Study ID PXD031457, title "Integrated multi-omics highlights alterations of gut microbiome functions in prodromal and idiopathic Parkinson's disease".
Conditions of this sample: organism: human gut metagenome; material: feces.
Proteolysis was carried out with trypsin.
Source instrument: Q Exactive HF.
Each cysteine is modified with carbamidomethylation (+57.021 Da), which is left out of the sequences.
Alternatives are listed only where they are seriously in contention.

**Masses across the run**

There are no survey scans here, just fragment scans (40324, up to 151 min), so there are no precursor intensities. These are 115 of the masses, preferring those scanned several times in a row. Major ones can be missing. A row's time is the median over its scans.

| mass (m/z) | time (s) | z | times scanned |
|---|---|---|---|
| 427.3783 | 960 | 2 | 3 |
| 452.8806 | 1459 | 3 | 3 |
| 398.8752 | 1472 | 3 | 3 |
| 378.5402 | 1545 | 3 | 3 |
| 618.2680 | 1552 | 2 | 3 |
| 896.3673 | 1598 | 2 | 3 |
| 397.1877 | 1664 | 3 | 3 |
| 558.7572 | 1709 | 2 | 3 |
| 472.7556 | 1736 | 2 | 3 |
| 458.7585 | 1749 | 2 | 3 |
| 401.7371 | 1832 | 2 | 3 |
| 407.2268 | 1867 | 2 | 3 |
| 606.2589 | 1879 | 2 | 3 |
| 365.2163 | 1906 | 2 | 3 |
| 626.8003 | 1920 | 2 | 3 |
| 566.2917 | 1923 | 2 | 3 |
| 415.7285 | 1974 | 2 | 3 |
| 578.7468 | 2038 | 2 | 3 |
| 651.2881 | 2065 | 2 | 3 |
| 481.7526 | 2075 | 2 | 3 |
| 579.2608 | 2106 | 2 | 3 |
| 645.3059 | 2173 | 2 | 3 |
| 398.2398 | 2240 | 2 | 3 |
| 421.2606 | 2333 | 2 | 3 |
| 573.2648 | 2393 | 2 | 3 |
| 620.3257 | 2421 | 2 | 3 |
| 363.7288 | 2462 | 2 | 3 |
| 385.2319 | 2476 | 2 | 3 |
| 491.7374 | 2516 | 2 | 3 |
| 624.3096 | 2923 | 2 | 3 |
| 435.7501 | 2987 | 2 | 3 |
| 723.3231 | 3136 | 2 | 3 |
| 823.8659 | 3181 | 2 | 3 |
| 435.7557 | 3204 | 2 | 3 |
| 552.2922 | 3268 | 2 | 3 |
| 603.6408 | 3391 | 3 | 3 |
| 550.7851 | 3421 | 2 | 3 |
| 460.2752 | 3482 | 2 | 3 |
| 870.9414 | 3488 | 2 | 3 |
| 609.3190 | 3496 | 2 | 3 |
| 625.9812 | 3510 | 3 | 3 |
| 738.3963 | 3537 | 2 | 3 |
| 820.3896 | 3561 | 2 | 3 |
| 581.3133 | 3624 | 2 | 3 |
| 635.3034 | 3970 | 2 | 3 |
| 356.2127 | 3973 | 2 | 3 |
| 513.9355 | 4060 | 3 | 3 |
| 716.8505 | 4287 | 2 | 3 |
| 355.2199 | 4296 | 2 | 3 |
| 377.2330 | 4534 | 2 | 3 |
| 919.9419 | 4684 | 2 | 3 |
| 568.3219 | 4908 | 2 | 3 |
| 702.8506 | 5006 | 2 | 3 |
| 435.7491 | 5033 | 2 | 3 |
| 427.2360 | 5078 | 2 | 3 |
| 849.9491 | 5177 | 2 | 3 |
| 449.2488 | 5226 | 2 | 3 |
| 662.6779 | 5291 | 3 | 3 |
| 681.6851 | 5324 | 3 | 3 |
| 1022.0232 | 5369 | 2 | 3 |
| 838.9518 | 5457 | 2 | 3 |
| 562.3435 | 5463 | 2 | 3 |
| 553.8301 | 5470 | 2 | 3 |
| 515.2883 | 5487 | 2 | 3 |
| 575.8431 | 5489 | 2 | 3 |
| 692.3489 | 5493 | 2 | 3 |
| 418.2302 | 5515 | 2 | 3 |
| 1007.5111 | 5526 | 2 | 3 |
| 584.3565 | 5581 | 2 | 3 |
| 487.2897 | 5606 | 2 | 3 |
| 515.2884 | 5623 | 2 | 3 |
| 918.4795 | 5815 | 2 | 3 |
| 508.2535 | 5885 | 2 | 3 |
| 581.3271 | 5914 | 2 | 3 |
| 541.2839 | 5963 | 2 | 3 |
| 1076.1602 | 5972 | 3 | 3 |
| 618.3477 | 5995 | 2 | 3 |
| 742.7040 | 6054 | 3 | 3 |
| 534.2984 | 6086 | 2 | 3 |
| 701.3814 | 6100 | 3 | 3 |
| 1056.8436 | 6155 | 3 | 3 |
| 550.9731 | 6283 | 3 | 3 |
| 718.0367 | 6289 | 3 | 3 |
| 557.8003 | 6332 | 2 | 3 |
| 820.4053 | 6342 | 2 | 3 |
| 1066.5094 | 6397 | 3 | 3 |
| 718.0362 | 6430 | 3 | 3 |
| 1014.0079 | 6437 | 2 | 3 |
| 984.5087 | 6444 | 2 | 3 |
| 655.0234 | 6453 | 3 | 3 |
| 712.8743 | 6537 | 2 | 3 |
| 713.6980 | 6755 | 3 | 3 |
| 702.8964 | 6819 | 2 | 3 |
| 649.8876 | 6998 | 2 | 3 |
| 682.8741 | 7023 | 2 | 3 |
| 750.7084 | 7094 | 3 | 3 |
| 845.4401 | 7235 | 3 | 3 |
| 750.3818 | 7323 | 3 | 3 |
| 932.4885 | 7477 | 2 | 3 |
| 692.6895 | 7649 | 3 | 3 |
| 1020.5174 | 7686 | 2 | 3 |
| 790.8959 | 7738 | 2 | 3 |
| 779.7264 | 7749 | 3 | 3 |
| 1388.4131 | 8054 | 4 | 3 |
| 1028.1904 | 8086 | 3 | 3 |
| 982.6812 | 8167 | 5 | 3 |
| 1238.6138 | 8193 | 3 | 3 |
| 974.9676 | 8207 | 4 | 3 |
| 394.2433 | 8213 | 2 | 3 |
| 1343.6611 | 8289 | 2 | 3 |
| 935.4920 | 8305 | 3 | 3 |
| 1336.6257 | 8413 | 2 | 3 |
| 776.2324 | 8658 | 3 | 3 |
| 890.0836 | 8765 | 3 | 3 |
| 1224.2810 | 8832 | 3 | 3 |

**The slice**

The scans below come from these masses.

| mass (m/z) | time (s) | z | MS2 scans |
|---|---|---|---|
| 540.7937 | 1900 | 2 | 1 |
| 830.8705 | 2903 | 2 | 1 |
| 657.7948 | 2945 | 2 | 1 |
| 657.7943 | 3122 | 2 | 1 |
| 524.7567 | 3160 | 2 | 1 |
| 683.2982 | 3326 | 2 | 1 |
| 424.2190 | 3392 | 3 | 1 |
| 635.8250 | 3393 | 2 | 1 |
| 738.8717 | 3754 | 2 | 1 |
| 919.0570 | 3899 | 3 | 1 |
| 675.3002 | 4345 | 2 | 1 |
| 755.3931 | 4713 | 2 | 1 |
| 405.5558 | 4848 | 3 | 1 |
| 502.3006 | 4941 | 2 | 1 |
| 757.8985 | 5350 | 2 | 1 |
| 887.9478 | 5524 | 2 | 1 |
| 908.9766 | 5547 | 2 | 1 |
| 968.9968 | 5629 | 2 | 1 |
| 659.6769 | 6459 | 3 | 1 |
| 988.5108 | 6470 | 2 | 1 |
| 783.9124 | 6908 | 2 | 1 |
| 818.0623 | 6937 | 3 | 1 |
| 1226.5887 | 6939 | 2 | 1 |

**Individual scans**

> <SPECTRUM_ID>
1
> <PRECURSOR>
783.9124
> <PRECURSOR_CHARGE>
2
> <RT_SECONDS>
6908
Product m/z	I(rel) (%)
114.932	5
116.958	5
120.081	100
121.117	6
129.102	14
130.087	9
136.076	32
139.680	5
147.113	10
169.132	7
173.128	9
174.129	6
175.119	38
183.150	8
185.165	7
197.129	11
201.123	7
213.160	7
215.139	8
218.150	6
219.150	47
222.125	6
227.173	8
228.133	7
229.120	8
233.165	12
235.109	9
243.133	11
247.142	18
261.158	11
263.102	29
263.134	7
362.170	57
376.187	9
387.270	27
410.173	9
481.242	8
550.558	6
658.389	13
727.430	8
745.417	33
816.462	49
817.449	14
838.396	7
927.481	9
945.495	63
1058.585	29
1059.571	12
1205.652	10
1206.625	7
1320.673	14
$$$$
Putative peptide: VFDFLEASGVDVLR - high, 99%
Marked peaks: 120.081 -> Imm-F, 175.119 -> y1, 185.165 -> int. VL-CO, 213.160 -> int. VL, 215.139 -> int. LE-CO, 219.150 -> a2, 233.165 -> int. FL-CO, 235.109 -> int. FD-CO, 243.133 -> int. LE, 247.142 -> b2, 261.158 -> int. FL, 263.102 -> int. FD, 362.170 -> b3, 376.187 -> int. DFL, 387.270 -> y3, 410.173 -> int. FDF, 658.389 -> y6, 745.417 -> y7, 816.462 -> y8, 927.481 -> y9-H2O, 945.495 -> y9, 1058.585 -> y10, 1059.571 -> y10 M+1, 1205.652 -> y11, 1320.673 -> y12

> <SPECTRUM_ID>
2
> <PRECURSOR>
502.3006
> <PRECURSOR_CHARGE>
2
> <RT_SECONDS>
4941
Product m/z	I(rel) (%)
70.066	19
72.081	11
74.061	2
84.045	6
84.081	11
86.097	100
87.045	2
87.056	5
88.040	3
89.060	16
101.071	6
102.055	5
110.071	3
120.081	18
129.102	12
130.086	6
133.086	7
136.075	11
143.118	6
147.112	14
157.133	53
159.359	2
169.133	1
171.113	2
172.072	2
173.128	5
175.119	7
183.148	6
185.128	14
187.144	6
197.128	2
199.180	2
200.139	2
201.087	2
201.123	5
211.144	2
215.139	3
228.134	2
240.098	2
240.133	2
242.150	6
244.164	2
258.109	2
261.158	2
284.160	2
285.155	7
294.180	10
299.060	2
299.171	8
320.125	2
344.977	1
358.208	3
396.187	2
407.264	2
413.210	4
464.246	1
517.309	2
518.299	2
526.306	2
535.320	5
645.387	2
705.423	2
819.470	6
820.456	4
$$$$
Putative peptide: ALNGIQIFK - high, 99%
Marked peaks: 84.045 -> Imm-Q-NH3, 84.081 -> Imm-K-NH3, 86.097 -> Imm-L/I, 87.056 -> Imm-N, 101.071 -> Imm-Q, 120.081 -> Imm-F, 129.102 -> y1-H2O, 130.086 -> y1-NH3, 143.118 -> int. GI-CO, 147.112 -> y1, 157.133 -> a2, 171.113 -> int. GI, 172.072 -> int. NG, 185.128 -> b2, 200.139 -> int. LN-CO, 228.134 -> int. LN, 242.150 -> int. IQ, 261.158 -> int. IF, 285.155 -> int. LNG, 294.180 -> y2, 299.171 -> b3, 407.264 -> y3, 413.210 -> int. NGIQ, 517.309 -> y4-H2O, 518.299 -> y4-NH3, 535.320 -> y4, 705.423 -> y6, 819.470 -> y7

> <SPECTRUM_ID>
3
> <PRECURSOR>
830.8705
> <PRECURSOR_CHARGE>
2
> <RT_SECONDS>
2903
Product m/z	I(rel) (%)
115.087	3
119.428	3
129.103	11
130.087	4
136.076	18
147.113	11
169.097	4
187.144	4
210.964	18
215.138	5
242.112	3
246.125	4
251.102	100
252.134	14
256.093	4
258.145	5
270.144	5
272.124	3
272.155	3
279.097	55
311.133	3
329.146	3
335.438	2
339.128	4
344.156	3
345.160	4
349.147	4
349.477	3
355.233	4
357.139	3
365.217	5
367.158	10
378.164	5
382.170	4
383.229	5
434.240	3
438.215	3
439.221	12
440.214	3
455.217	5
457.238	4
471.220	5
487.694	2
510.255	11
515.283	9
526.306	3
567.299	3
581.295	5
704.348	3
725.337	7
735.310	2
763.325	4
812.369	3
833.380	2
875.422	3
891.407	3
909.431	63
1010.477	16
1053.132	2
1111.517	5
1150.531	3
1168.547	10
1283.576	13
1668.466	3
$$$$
Putative peptide: DYVDGTTPSGSAAYEK - high, 99%
Marked peaks: 129.103 -> y1-H2O, 130.087 -> y1-NH3, 136.076 -> Imm-Y, 147.113 -> y1, 242.112 -> int. PSG, 251.102 -> a2, 258.145 -> y2-H2O, 272.124 -> int. VDG, 279.097 -> b2, 329.146 -> int. PSGS, 378.164 -> b3, 439.221 -> y3, 455.217 -> y9++, 471.220 -> int. PSGSAA, 510.255 -> y4, 581.295 -> y5, 725.337 -> y7, 812.369 -> y8, 891.407 -> y9-H2O, 909.431 -> y9, 1010.477 -> y10, 1111.517 -> y11, 1150.531 -> y12-H2O, 1168.547 -> y12, 1283.576 -> y13

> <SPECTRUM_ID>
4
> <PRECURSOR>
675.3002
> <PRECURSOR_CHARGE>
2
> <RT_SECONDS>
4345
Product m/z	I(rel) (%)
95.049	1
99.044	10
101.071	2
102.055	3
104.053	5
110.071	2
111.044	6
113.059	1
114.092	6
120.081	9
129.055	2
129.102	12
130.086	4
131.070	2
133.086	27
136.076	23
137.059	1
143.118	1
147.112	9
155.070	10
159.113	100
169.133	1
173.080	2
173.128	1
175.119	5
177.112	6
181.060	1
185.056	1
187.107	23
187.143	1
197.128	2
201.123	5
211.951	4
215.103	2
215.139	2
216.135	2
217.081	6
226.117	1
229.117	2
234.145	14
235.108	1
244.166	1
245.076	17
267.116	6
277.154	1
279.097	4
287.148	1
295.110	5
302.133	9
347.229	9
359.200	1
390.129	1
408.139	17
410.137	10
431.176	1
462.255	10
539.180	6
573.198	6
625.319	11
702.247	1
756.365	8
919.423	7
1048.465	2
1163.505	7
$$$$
Putative peptide: SVDEYMYDISK - high, 99%
Marked peaks: 102.055 -> Imm-E, 104.053 -> Imm-M, 129.102 -> y1-H2O, 130.086 -> y1-NH3, 136.076 -> Imm-Y, 147.112 -> y1, 159.113 -> a2, 173.128 -> int. IS-CO, 187.107 -> b2, 201.123 -> int. IS, 215.103 -> int. VD, 216.135 -> y2-H2O, 217.081 -> int. DE-CO, 229.117 -> int. DI, 234.145 -> y2, 245.076 -> int. DE, 267.116 -> int. YM-CO, 279.097 -> int. YD, 295.110 -> int. YM, 302.133 -> b3, 347.229 -> y3, 390.129 -> int. DEY-H2O, 408.139 -> int. DEY, 410.137 -> int. MYD, 431.176 -> b4, 462.255 -> y4, 539.180 -> int. DEYM, 573.198 -> int. YMYD, 625.319 -> y5, 756.365 -> y6, 919.423 -> y7, 1048.465 -> y8

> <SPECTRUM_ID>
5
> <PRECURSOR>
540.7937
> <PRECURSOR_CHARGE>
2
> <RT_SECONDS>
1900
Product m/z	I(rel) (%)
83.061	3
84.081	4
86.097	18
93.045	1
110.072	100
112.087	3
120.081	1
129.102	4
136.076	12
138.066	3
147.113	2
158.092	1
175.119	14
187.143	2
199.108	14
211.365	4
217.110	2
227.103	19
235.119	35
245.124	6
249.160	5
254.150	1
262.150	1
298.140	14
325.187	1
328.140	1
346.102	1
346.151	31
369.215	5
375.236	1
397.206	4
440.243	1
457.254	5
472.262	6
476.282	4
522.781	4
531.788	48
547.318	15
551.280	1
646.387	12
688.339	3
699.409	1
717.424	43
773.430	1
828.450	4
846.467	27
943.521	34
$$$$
Putative peptide: HPEAVATISR - high, 99%
Marked peaks: 86.097 -> Imm-L/I, 110.072 -> Imm-H, 112.087 -> Imm-R-NH3, 158.092 -> y1-NH3, 175.119 -> y1, 199.108 -> int. PE-CO, 217.110 -> b2-H2O, 227.103 -> int. PE, 235.119 -> b2, 245.124 -> y2-NH3, 262.150 -> y2, 298.140 -> int. PEA, 346.151 -> b3-H2O, 375.236 -> y3, 397.206 -> int. PEAV, 472.262 -> y9++, 476.282 -> y4, 531.788 -> prec-H2O++, 547.318 -> y5, 646.387 -> y6, 688.339 -> b7-H2O, 699.409 -> y7-H2O, 717.424 -> y7, 828.450 -> y8-H2O, 846.467 -> y8, 943.521 -> y9

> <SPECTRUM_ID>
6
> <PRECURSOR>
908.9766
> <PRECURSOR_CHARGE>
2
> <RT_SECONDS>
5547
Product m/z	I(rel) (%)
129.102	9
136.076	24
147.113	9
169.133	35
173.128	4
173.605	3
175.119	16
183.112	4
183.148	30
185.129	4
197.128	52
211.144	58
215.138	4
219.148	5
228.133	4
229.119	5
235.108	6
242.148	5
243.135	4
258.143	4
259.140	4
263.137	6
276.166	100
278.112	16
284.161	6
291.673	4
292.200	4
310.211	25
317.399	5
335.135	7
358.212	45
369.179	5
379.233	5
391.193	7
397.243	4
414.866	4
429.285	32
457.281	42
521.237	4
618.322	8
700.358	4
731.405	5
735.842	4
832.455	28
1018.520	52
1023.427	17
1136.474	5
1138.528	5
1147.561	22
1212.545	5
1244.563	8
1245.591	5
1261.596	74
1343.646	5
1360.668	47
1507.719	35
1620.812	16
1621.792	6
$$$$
Putative peptide: VPLFVNEGETIQVDTR - high, 98%
Marked peaks: 169.133 -> a2, 175.119 -> y1, 183.148 -> int. PL-CO, 197.128 -> b2, 211.144 -> int. PL, 215.138 -> int. TI, 228.133 -> int. QV, 242.148 -> int. IQ, 259.140 -> y2-NH3, 276.166 -> y2, 292.200 -> b3-H2O, 310.211 -> b3, 358.212 -> int. PLF, 391.193 -> y3, 429.285 -> a4, 457.281 -> b4, 618.322 -> y5, 700.358 -> int. PLFVNE, 731.405 -> y6, 832.455 -> y7, 1018.520 -> y9, 1147.561 -> y10, 1244.563 -> y11-NH3, 1261.596 -> y11, 1343.646 -> y12-NH3, 1360.668 -> y12, 1507.719 -> y13, 1620.812 -> y14, 1621.792 -> y14 M+1

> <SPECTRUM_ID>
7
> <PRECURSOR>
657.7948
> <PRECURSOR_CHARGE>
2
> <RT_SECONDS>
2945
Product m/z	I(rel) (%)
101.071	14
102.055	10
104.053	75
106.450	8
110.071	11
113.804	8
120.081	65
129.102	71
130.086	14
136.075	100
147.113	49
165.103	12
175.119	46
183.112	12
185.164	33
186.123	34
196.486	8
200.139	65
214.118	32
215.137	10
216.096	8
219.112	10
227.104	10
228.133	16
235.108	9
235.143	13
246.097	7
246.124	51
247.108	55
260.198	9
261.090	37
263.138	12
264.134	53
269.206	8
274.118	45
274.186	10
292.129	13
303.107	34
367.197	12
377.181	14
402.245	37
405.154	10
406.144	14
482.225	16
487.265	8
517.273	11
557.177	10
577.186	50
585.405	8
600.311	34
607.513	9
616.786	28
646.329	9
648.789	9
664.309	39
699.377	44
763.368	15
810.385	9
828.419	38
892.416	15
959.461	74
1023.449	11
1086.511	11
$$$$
Putative peptide: QYMEVM(+15.99)DQVR - high, 99%
Marked peaks: 101.071 -> a1, 102.055 -> Imm-E, 104.053 -> Imm-M, 136.075 -> Imm-Y, 175.119 -> y1, 264.134 -> a2, 274.118 -> b2-H2O, 274.186 -> y2, 292.129 -> b2, 402.245 -> y3, 405.154 -> b3-H2O, 406.144 -> b3-NH3, 517.273 -> y4, 600.311 -> y5-CH4SO, 648.789 -> prec-H2O++, 664.309 -> y5, 699.377 -> y6-CH4SO, 763.368 -> y6, 828.419 -> y7-CH4SO, 892.416 -> y7, 959.461 -> y8-CH4SO, 1023.449 -> y8

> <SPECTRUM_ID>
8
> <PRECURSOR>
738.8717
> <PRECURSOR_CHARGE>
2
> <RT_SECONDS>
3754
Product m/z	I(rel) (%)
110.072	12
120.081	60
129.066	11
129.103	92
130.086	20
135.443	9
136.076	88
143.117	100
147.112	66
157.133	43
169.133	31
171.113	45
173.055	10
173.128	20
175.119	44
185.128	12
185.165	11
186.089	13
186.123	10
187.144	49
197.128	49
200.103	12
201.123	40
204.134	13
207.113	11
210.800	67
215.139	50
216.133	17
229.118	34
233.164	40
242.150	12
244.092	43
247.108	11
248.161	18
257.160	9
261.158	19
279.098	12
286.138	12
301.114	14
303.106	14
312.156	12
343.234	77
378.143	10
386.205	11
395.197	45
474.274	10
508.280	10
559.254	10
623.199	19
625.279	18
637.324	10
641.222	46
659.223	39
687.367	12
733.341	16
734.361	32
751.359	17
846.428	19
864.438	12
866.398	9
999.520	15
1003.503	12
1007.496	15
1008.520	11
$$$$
Putative peptide: GIDGAAQINEIM(+15.99)TK - high, 99%
Marked peaks: 129.103 -> y1-H2O, 130.086 -> y1-NH3, 143.117 -> a2, 147.112 -> y1, 171.113 -> b2, 200.103 -> int. GAA, 244.092 -> int. DGA, 248.161 -> y2, 286.138 -> b3, 395.197 -> y3, 508.280 -> y4, 637.324 -> y5, 687.367 -> y6-CH4SO, 751.359 -> y6, 846.428 -> y7-H2O, 864.438 -> y7

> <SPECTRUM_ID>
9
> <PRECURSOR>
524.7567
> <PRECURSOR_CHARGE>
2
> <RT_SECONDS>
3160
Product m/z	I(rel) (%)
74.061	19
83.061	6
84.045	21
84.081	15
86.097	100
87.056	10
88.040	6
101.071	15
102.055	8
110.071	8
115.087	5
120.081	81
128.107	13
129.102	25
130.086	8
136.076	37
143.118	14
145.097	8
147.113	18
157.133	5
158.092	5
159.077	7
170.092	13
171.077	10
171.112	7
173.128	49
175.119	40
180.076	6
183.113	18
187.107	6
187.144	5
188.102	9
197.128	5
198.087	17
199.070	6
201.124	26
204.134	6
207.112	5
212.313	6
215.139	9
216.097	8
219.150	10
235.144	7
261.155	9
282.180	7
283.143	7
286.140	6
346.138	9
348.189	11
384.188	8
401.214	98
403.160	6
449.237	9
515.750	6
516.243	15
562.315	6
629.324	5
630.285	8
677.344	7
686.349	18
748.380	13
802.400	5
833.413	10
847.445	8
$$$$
Putative peptide: QSFGIDPER - high, 99%
Marked peaks: 84.045 -> Imm-E-H2O, 86.097 -> Imm-L/I, 88.040 -> Imm-D, 101.071 -> a1, 102.055 -> Imm-E, 120.081 -> Imm-F, 143.118 -> int. GI-CO, 158.092 -> y1-NH3, 171.112 -> int. GI, 175.119 -> y1, 188.102 -> a2, 198.087 -> b2-H2O, 199.070 -> b2-NH3, 216.097 -> b2, 286.140 -> int. GID, 346.138 -> b3-NH3, 384.188 -> y3-NH3, 401.214 -> y3, 403.160 -> b4-NH3, 515.750 -> prec-H2O++, 516.243 -> y4, 629.324 -> y5, 630.285 -> b6-H2O, 686.349 -> y6, 833.413 -> y7

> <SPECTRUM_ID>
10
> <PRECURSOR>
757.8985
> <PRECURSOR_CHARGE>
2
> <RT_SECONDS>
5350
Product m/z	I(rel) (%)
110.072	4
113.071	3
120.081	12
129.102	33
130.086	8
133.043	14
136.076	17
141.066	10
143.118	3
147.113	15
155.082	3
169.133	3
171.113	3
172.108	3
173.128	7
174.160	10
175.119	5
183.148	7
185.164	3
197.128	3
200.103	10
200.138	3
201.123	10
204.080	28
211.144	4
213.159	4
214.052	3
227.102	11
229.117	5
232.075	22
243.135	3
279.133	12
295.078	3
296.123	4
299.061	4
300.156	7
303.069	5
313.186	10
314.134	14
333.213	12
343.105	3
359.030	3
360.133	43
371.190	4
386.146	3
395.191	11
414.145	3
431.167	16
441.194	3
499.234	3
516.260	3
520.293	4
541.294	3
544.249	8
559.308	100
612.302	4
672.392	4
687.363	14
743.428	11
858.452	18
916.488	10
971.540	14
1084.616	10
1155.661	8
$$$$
Putative peptide: CAQALIDAIPESVK - high, 99%
Marked peaks: 129.102 -> y1-H2O, 130.086 -> y1-NH3, 133.043 -> a1, 147.113 -> y1, 172.108 -> int. AQ-CO, 183.148 -> int. IP-CO, 200.103 -> int. AQ, 201.123 -> int. ID-CO, 204.080 -> a2, 211.144 -> int. IP, 227.102 -> int. PE, 229.117 -> int. ID, 232.075 -> b2, 296.123 -> int. PES-H2O, 300.156 -> int. IDA, 313.186 -> int. QAL, 314.134 -> int. PES, 333.213 -> y3, 343.105 -> b3-NH3, 360.133 -> b3, 414.145 -> b4-NH3, 431.167 -> b4, 516.260 -> a5, 541.294 -> y5-H2O, 544.249 -> b5, 559.308 -> y5, 672.392 -> y6, 743.428 -> y7, 858.452 -> y8, 971.540 -> y9, 1084.616 -> y10, 1155.661 -> y11

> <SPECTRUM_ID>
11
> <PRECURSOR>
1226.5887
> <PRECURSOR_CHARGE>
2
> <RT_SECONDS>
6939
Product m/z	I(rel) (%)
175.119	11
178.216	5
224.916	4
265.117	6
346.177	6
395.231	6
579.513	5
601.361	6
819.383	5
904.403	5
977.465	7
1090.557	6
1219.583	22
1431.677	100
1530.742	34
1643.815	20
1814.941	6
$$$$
Putative peptide: TYMDQGLLVPDELTCDLVVDR - fairly high, 90%
Marked peaks: 175.119 -> y1, 265.117 -> b2, 601.361 -> y5, 904.403 -> b8-H2O, 977.465 -> y8, 1090.557 -> y9, 1219.583 -> y10, 1431.677 -> y12, 1530.742 -> y13, 1643.815 -> y14

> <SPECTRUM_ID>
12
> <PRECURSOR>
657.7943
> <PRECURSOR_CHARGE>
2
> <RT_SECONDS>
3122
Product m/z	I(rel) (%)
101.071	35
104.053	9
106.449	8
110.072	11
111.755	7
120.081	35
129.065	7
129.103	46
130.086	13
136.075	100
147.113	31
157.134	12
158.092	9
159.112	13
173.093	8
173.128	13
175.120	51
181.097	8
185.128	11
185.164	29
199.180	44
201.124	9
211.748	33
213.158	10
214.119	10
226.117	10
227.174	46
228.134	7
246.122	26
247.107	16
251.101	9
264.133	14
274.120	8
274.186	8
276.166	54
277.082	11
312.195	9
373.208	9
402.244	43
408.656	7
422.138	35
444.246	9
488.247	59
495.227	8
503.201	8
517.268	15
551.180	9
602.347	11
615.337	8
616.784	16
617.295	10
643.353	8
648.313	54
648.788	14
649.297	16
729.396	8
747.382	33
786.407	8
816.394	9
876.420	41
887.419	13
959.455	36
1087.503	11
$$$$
Same precursor as scan 7, but 3 min later. A modification may sit on another residue here, which would move the fragments between the two sites. Recurring here: that scan's y1, y2, y3 and y4.
Putative peptide: QYM(+15.99)EVMDQVR - high, 99%
Marked peaks: 101.071 -> a1, 104.053 -> Imm-M, 136.075 -> Imm-Y, 158.092 -> y1-NH3, 175.120 -> y1, 264.133 -> a2, 274.120 -> b2-H2O, 274.186 -> y2, 402.244 -> y3, 422.138 -> b3-NH3, 517.268 -> y4, 551.180 -> b4-NH3, 648.313 -> y5, 648.788 -> prec-H2O++, 649.297 -> prec-H2O++ M+1, 747.382 -> y6, 876.420 -> y7, 959.455 -> y8-CH4SO

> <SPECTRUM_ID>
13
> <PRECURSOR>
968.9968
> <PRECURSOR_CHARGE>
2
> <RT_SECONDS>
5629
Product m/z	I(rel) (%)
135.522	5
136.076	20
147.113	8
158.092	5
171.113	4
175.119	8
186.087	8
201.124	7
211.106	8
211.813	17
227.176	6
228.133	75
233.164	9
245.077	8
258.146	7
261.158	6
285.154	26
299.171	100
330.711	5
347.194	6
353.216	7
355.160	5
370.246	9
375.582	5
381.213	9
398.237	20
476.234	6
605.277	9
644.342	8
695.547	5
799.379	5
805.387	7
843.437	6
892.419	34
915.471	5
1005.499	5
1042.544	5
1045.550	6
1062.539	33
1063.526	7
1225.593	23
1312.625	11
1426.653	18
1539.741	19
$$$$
Putative peptide: INAVLNSYGISSIEEAEK - high, 99%
Marked peaks: 136.076 -> Imm-Y, 147.113 -> y1, 158.092 -> int. NA-CO, 171.113 -> int. AV, 186.087 -> int. NA, 201.124 -> int. IS, 211.106 -> b2-NH3, 228.133 -> b2, 258.146 -> y2-H2O, 285.154 -> int. NAV, 299.171 -> b3, 347.194 -> y3, 370.246 -> a4, 381.213 -> b4-NH3, 398.237 -> b4, 476.234 -> y4, 605.277 -> y5, 805.387 -> y7, 892.419 -> y8, 915.471 -> b9-NH3, 1005.499 -> y9, 1045.550 -> b10, 1062.539 -> y10, 1063.526 -> y10 M+1, 1225.593 -> y11, 1312.625 -> y12, 1426.653 -> y13, 1539.741 -> y14

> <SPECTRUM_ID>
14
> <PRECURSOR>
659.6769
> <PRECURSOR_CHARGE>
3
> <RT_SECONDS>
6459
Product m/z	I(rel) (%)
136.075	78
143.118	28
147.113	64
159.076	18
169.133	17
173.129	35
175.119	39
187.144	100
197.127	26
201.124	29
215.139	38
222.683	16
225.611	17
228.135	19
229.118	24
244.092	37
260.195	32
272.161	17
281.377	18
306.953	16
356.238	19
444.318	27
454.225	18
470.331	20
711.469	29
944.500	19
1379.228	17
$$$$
Putative peptide: TIGIQDCFGESGPAVALLK with an M+1 precursor - fairly high, 90%
Marked peaks: 147.113 -> y1, 187.144 -> y3++, 197.127 -> b2-H2O, 215.139 -> b2, 244.092 -> int. QD, 260.195 -> y2, 272.161 -> b3, 356.238 -> y7++, 444.318 -> y4, 711.469 -> y7

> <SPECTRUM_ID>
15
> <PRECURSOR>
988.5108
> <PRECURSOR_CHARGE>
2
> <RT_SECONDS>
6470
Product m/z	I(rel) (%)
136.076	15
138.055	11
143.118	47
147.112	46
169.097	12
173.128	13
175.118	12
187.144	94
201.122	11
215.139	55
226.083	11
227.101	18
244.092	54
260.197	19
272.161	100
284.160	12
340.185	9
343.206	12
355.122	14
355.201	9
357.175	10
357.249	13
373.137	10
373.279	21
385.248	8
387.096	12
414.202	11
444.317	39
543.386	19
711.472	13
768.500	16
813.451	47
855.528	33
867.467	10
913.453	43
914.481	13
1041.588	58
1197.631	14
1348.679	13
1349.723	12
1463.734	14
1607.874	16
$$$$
Putative peptide: TIGIQDCFGESGPAVALLK - high, 99%
Marked peaks: 147.112 -> y1, 169.097 -> int. PA, 187.144 -> a2, 215.139 -> b2, 244.092 -> int. QD, 260.197 -> y2, 272.161 -> b3, 357.175 -> int. IQD, 357.249 -> a4, 373.279 -> y3, 385.248 -> b4, 414.202 -> int. GIQD, 444.317 -> y4, 543.386 -> y5, 711.472 -> y7, 768.500 -> y8, 855.528 -> y9, 1041.588 -> y11, 1348.679 -> y13, 1463.734 -> y14

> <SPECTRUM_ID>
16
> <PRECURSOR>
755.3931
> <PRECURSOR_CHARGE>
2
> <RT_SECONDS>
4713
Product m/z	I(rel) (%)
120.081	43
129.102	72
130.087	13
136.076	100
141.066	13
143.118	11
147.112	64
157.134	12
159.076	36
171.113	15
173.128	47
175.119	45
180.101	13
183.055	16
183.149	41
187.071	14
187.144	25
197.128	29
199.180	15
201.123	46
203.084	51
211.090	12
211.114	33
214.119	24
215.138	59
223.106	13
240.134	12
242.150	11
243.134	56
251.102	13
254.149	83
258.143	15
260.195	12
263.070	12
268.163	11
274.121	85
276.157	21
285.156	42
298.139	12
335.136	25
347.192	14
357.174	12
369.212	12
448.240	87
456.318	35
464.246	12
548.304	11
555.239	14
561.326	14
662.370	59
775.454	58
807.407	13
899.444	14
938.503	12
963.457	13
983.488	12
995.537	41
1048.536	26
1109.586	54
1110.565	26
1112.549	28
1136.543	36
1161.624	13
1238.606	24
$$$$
Putative peptide: ASLENGYLTITAEK - high, 99%
Marked peaks: 129.102 -> y1-H2O, 130.087 -> y1-NH3, 136.076 -> Imm-Y, 141.066 -> b2-H2O, 147.112 -> y1, 159.076 -> b2, 254.149 -> b3-H2O, 258.143 -> y2-H2O, 276.157 -> y2, 335.136 -> int. NGY, 347.192 -> y3, 357.174 -> int. LEN, 448.240 -> y4, 555.239 -> b6-NH3, 561.326 -> y5, 662.370 -> y6, 775.454 -> y7, 995.537 -> y9, 1109.586 -> y10

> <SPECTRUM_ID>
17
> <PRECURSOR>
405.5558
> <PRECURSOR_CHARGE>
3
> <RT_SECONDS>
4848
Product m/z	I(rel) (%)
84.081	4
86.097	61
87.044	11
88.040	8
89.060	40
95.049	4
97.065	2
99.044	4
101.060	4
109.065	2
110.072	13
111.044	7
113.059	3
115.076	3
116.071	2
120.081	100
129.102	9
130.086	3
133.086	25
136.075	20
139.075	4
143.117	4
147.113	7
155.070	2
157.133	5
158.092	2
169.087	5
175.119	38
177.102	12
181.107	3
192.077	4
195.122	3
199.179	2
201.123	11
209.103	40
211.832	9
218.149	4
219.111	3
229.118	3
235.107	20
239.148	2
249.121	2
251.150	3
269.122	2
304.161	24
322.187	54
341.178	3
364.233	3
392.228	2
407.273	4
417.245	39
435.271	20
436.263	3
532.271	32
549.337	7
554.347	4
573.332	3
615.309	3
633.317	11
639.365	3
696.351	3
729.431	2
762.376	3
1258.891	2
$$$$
Putative peptide: AHLLFTDLER - high, 99%
Marked peaks: 86.097 -> Imm-L/I, 88.040 -> Imm-D, 110.072 -> Imm-H, 120.081 -> Imm-F, 158.092 -> y1-NH3, 175.119 -> y1, 181.107 -> a2, 201.123 -> int. DL-CO, 209.103 -> b2, 229.118 -> int. DL, 249.121 -> int. FT, 251.150 -> int. HL, 304.161 -> y2, 322.187 -> b3, 364.233 -> int. HLL, 407.273 -> a4, 417.245 -> y3, 435.271 -> b4, 532.271 -> y4, 615.309 -> y5-H2O, 633.317 -> y5, 762.376 -> y6-H2O

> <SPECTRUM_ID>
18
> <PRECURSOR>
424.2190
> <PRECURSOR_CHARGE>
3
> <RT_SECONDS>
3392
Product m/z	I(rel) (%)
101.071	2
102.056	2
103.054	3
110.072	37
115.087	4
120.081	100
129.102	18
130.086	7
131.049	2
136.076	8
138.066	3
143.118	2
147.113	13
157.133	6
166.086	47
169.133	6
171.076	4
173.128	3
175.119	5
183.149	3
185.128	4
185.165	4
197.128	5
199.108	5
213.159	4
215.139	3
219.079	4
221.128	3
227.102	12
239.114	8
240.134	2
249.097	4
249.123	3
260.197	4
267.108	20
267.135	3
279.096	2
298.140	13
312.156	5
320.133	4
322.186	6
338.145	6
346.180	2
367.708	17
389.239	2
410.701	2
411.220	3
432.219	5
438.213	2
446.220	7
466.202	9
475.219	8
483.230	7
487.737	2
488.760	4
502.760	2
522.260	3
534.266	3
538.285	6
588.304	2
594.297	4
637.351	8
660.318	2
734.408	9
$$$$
Putative peptide: HEAQKPEALTF - high, 99%
Marked peaks: 101.071 -> Imm-Q, 102.056 -> Imm-E, 110.072 -> Imm-H, 120.081 -> Imm-F, 157.133 -> int. AL-CO, 166.086 -> y1, 185.128 -> int. AL, 197.128 -> int. LT-H2O, 199.108 -> int. PE-CO, 215.139 -> int. LT, 227.102 -> int. PE, 239.114 -> a2, 249.097 -> b2-H2O, 249.123 -> y2-H2O, 267.108 -> b2, 267.135 -> y2, 298.140 -> int. PEA, 320.133 -> b3-H2O, 338.145 -> b3, 346.180 -> b6++, 410.701 -> b7++, 411.220 -> int. PEAL, 438.213 -> a4, 446.220 -> b8++, 466.202 -> b4, 502.760 -> b9++, 594.297 -> b5

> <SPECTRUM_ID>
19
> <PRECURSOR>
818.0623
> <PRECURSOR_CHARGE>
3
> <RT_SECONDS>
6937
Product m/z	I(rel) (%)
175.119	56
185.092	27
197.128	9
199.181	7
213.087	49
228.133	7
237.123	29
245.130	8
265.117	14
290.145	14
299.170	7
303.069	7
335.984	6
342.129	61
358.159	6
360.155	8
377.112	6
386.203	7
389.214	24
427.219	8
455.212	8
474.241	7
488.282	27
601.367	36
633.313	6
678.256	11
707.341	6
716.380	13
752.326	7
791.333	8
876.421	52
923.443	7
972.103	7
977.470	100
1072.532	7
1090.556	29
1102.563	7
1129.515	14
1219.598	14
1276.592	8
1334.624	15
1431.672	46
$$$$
Same neutral mass as scan 11, at another charge and at about the same time. Recurring here: scan 11's b2, y1, y5, y8, y9, y10 and y12.
Putative peptide: TYMDQGLLVPDELTCDLVVDR - high, 99%
Marked peaks: 175.119 -> y1, 185.092 -> int. PD-CO, 197.128 -> int. VP, 213.087 -> int. PD, 237.123 -> a2, 265.117 -> b2, 290.145 -> y2, 299.170 -> int. QGL, 342.129 -> int. PDE, 358.159 -> int. DEL, 377.112 -> int. TCD, 389.214 -> y3, 455.212 -> int. PDEL, 488.282 -> y4, 601.367 -> y5, 678.256 -> b6-H2O, 707.341 -> y12-H2O++, 791.333 -> b7-H2O, 876.421 -> y7, 977.470 -> y8, 1090.556 -> y9, 1219.598 -> y10, 1334.624 -> y11, 1431.672 -> y12

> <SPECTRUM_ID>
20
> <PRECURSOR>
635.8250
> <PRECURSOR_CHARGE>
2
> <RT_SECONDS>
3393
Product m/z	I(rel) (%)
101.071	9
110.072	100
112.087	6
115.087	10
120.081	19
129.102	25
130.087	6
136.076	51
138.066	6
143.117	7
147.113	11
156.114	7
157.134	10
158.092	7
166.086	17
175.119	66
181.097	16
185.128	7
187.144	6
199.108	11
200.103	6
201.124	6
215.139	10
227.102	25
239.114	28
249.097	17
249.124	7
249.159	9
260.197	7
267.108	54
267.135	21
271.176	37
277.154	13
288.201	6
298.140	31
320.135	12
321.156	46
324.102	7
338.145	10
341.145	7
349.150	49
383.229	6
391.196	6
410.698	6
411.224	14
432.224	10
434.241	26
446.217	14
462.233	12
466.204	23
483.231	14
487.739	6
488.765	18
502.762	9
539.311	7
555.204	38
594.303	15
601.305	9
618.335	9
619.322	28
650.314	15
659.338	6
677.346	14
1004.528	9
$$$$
Same neutral mass as scan 18, in a different charge state and at about the same time. The peaks in common include that scan's b3, b4, b5, b7++, b8++, b9++, y1 and y2.
Putative peptide: HEAQKPEALTF - high, 99%
Marked peaks: 101.071 -> Imm-Q, 110.072 -> Imm-H, 120.081 -> Imm-F, 166.086 -> y1, 239.114 -> a2, 249.097 -> b2-H2O, 249.124 -> y2-H2O, 267.108 -> b2, 267.135 -> y2, 298.140 -> int. PEA, 320.135 -> b3-H2O, 338.145 -> b3, 410.698 -> b7++, 411.224 -> int. PEAL, 446.217 -> b8++, 466.204 -> b4, 502.762 -> b9++, 594.303 -> b5, 659.338 -> y6-H2O, 677.346 -> y6, 1004.528 -> b9

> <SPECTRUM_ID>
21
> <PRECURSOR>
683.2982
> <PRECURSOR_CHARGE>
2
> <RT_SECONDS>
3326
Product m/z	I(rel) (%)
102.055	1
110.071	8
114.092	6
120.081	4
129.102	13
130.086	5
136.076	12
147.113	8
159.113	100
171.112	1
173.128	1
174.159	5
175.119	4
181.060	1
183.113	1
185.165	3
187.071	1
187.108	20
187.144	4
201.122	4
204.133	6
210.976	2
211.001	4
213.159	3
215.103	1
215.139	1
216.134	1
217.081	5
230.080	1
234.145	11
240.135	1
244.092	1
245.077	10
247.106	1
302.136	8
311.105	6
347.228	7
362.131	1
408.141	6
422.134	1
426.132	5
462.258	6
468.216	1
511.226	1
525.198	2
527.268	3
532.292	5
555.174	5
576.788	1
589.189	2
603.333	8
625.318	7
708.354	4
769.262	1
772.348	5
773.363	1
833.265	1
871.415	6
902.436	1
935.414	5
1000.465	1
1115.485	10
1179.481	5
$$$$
Relative to scan 4, the neutral mass is about 16.00 Da heavier. Recurring here: scan 4's b2, b3, y1, y2, y3, y4 and y5. Moved by the same mass: that scan's y6 to 772.348, y7 to 935.414.
Putative peptide: SVDEYM(+15.99)YDISK - high, 99%
Marked peaks: 102.055 -> Imm-E, 129.102 -> y1-H2O, 130.086 -> y1-NH3, 136.076 -> Imm-Y, 147.113 -> y1, 159.113 -> a2, 173.128 -> int. IS-CO, 183.113 -> int. IS-H2O, 187.108 -> b2, 201.122 -> int. IS, 215.103 -> int. VD, 216.134 -> y2-H2O, 217.081 -> int. DE-CO, 234.145 -> y2, 245.077 -> int. DE, 302.136 -> b3, 311.105 -> int. YM(+15.99), 347.228 -> y3, 408.141 -> int. DEY, 426.132 -> int. M(+15.99)YD, 462.258 -> y4, 468.216 -> y7++, 555.174 -> int. DEYM(+15.99), 589.189 -> int. YM(+15.99)YD, 625.318 -> y5, 708.354 -> y6-CH4SO, 772.348 -> y6, 773.363 -> y6 M+1, 871.415 -> y7-CH4SO, 935.414 -> y7, 1000.465 -> y8-CH4SO, 1115.485 -> y9-CH4SO, 1179.481 -> y9

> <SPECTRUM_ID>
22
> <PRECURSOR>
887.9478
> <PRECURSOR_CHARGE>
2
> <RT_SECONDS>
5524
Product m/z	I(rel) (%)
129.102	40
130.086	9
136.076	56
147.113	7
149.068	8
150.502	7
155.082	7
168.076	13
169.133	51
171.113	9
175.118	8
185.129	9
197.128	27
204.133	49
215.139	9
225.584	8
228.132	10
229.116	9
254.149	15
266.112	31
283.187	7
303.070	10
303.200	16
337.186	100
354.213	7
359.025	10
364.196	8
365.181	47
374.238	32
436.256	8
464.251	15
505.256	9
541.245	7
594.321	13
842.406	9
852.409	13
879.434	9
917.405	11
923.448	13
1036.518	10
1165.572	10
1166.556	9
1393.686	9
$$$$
Putative peptide: QGPVVEELAEEGYAVGK - high, 99%
Marked peaks: 129.102 -> y1-H2O, 130.086 -> y1-NH3, 136.076 -> Imm-Y, 147.113 -> y1, 155.082 -> int. GP, 168.076 -> b2-H2O, 169.133 -> int. PV-CO, 171.113 -> int. AV, 185.129 -> int. LA, 197.128 -> int. PV, 204.133 -> y2, 228.132 -> int. AVG, 229.116 -> int. VE, 254.149 -> int. GPV, 266.112 -> b3-NH3, 303.200 -> y3, 364.196 -> b4-H2O, 365.181 -> b4-NH3, 374.238 -> y4, 464.251 -> b5-NH3, 594.321 -> y6, 852.409 -> y8, 879.434 -> prec-NH3++, 1036.518 -> y10, 1165.572 -> y11, 1166.556 -> y11 M+1, 1393.686 -> y13

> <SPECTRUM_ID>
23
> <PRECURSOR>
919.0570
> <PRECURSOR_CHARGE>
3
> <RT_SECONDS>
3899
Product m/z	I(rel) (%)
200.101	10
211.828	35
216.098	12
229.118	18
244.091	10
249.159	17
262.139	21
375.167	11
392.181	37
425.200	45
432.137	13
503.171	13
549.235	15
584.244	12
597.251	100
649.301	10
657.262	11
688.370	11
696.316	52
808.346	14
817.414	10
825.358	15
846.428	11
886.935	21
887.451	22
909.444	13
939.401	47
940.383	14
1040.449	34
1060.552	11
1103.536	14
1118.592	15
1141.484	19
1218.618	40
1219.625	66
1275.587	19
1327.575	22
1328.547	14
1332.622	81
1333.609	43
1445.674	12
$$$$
Putative peptide: TTNSYGLSGGDDASTDATTNEVGDYDK with an M+1 precursor - fairly high, 90%
Marked peaks: 262.139 -> y2, 425.200 -> y3, 549.235 -> b5-H2O, 597.251 -> y5, 696.316 -> y6, 825.358 -> y7, 939.401 -> y8, 1040.449 -> y9, 1141.484 -> y10

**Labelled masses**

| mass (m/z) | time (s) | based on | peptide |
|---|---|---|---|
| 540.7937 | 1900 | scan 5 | HPEAVATISR |
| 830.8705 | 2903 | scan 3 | DYVDGTTPSGSAAYEK |
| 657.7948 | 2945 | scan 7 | QYMEVM(+15.99)DQVR |
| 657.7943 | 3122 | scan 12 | QYM(+15.99)EVMDQVR |
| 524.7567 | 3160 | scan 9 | QSFGIDPER |
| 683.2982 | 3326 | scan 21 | SVDEYM(+15.99)YDISK |
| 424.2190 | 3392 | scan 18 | HEAQKPEALTF |
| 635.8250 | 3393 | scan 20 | HEAQKPEALTF |
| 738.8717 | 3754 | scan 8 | GIDGAAQINEIM(+15.99)TK |
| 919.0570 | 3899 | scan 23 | TTNSYGLSGGDDASTDATTNEVGDYDK with an M+1 precursor |
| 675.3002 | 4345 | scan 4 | SVDEYMYDISK |
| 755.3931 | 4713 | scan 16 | ASLENGYLTITAEK |
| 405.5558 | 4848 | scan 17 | AHLLFTDLER |
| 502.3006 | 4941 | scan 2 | ALNGIQIFK |
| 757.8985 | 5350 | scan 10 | CAQALIDAIPESVK |
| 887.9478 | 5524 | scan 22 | QGPVVEELAEEGYAVGK |
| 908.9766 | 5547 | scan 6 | VPLFVNEGETIQVDTR |
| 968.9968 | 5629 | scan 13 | INAVLNSYGISSIEEAEK |
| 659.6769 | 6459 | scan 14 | TIGIQDCFGESGPAVALLK with an M+1 precursor |
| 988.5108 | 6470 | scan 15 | TIGIQDCFGESGPAVALLK |
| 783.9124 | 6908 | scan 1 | VFDFLEASGVDVLR |
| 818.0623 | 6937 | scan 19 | TYMDQGLLVPDELTCDLVVDR |
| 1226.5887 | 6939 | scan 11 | TYMDQGLLVPDELTCDLVVDR |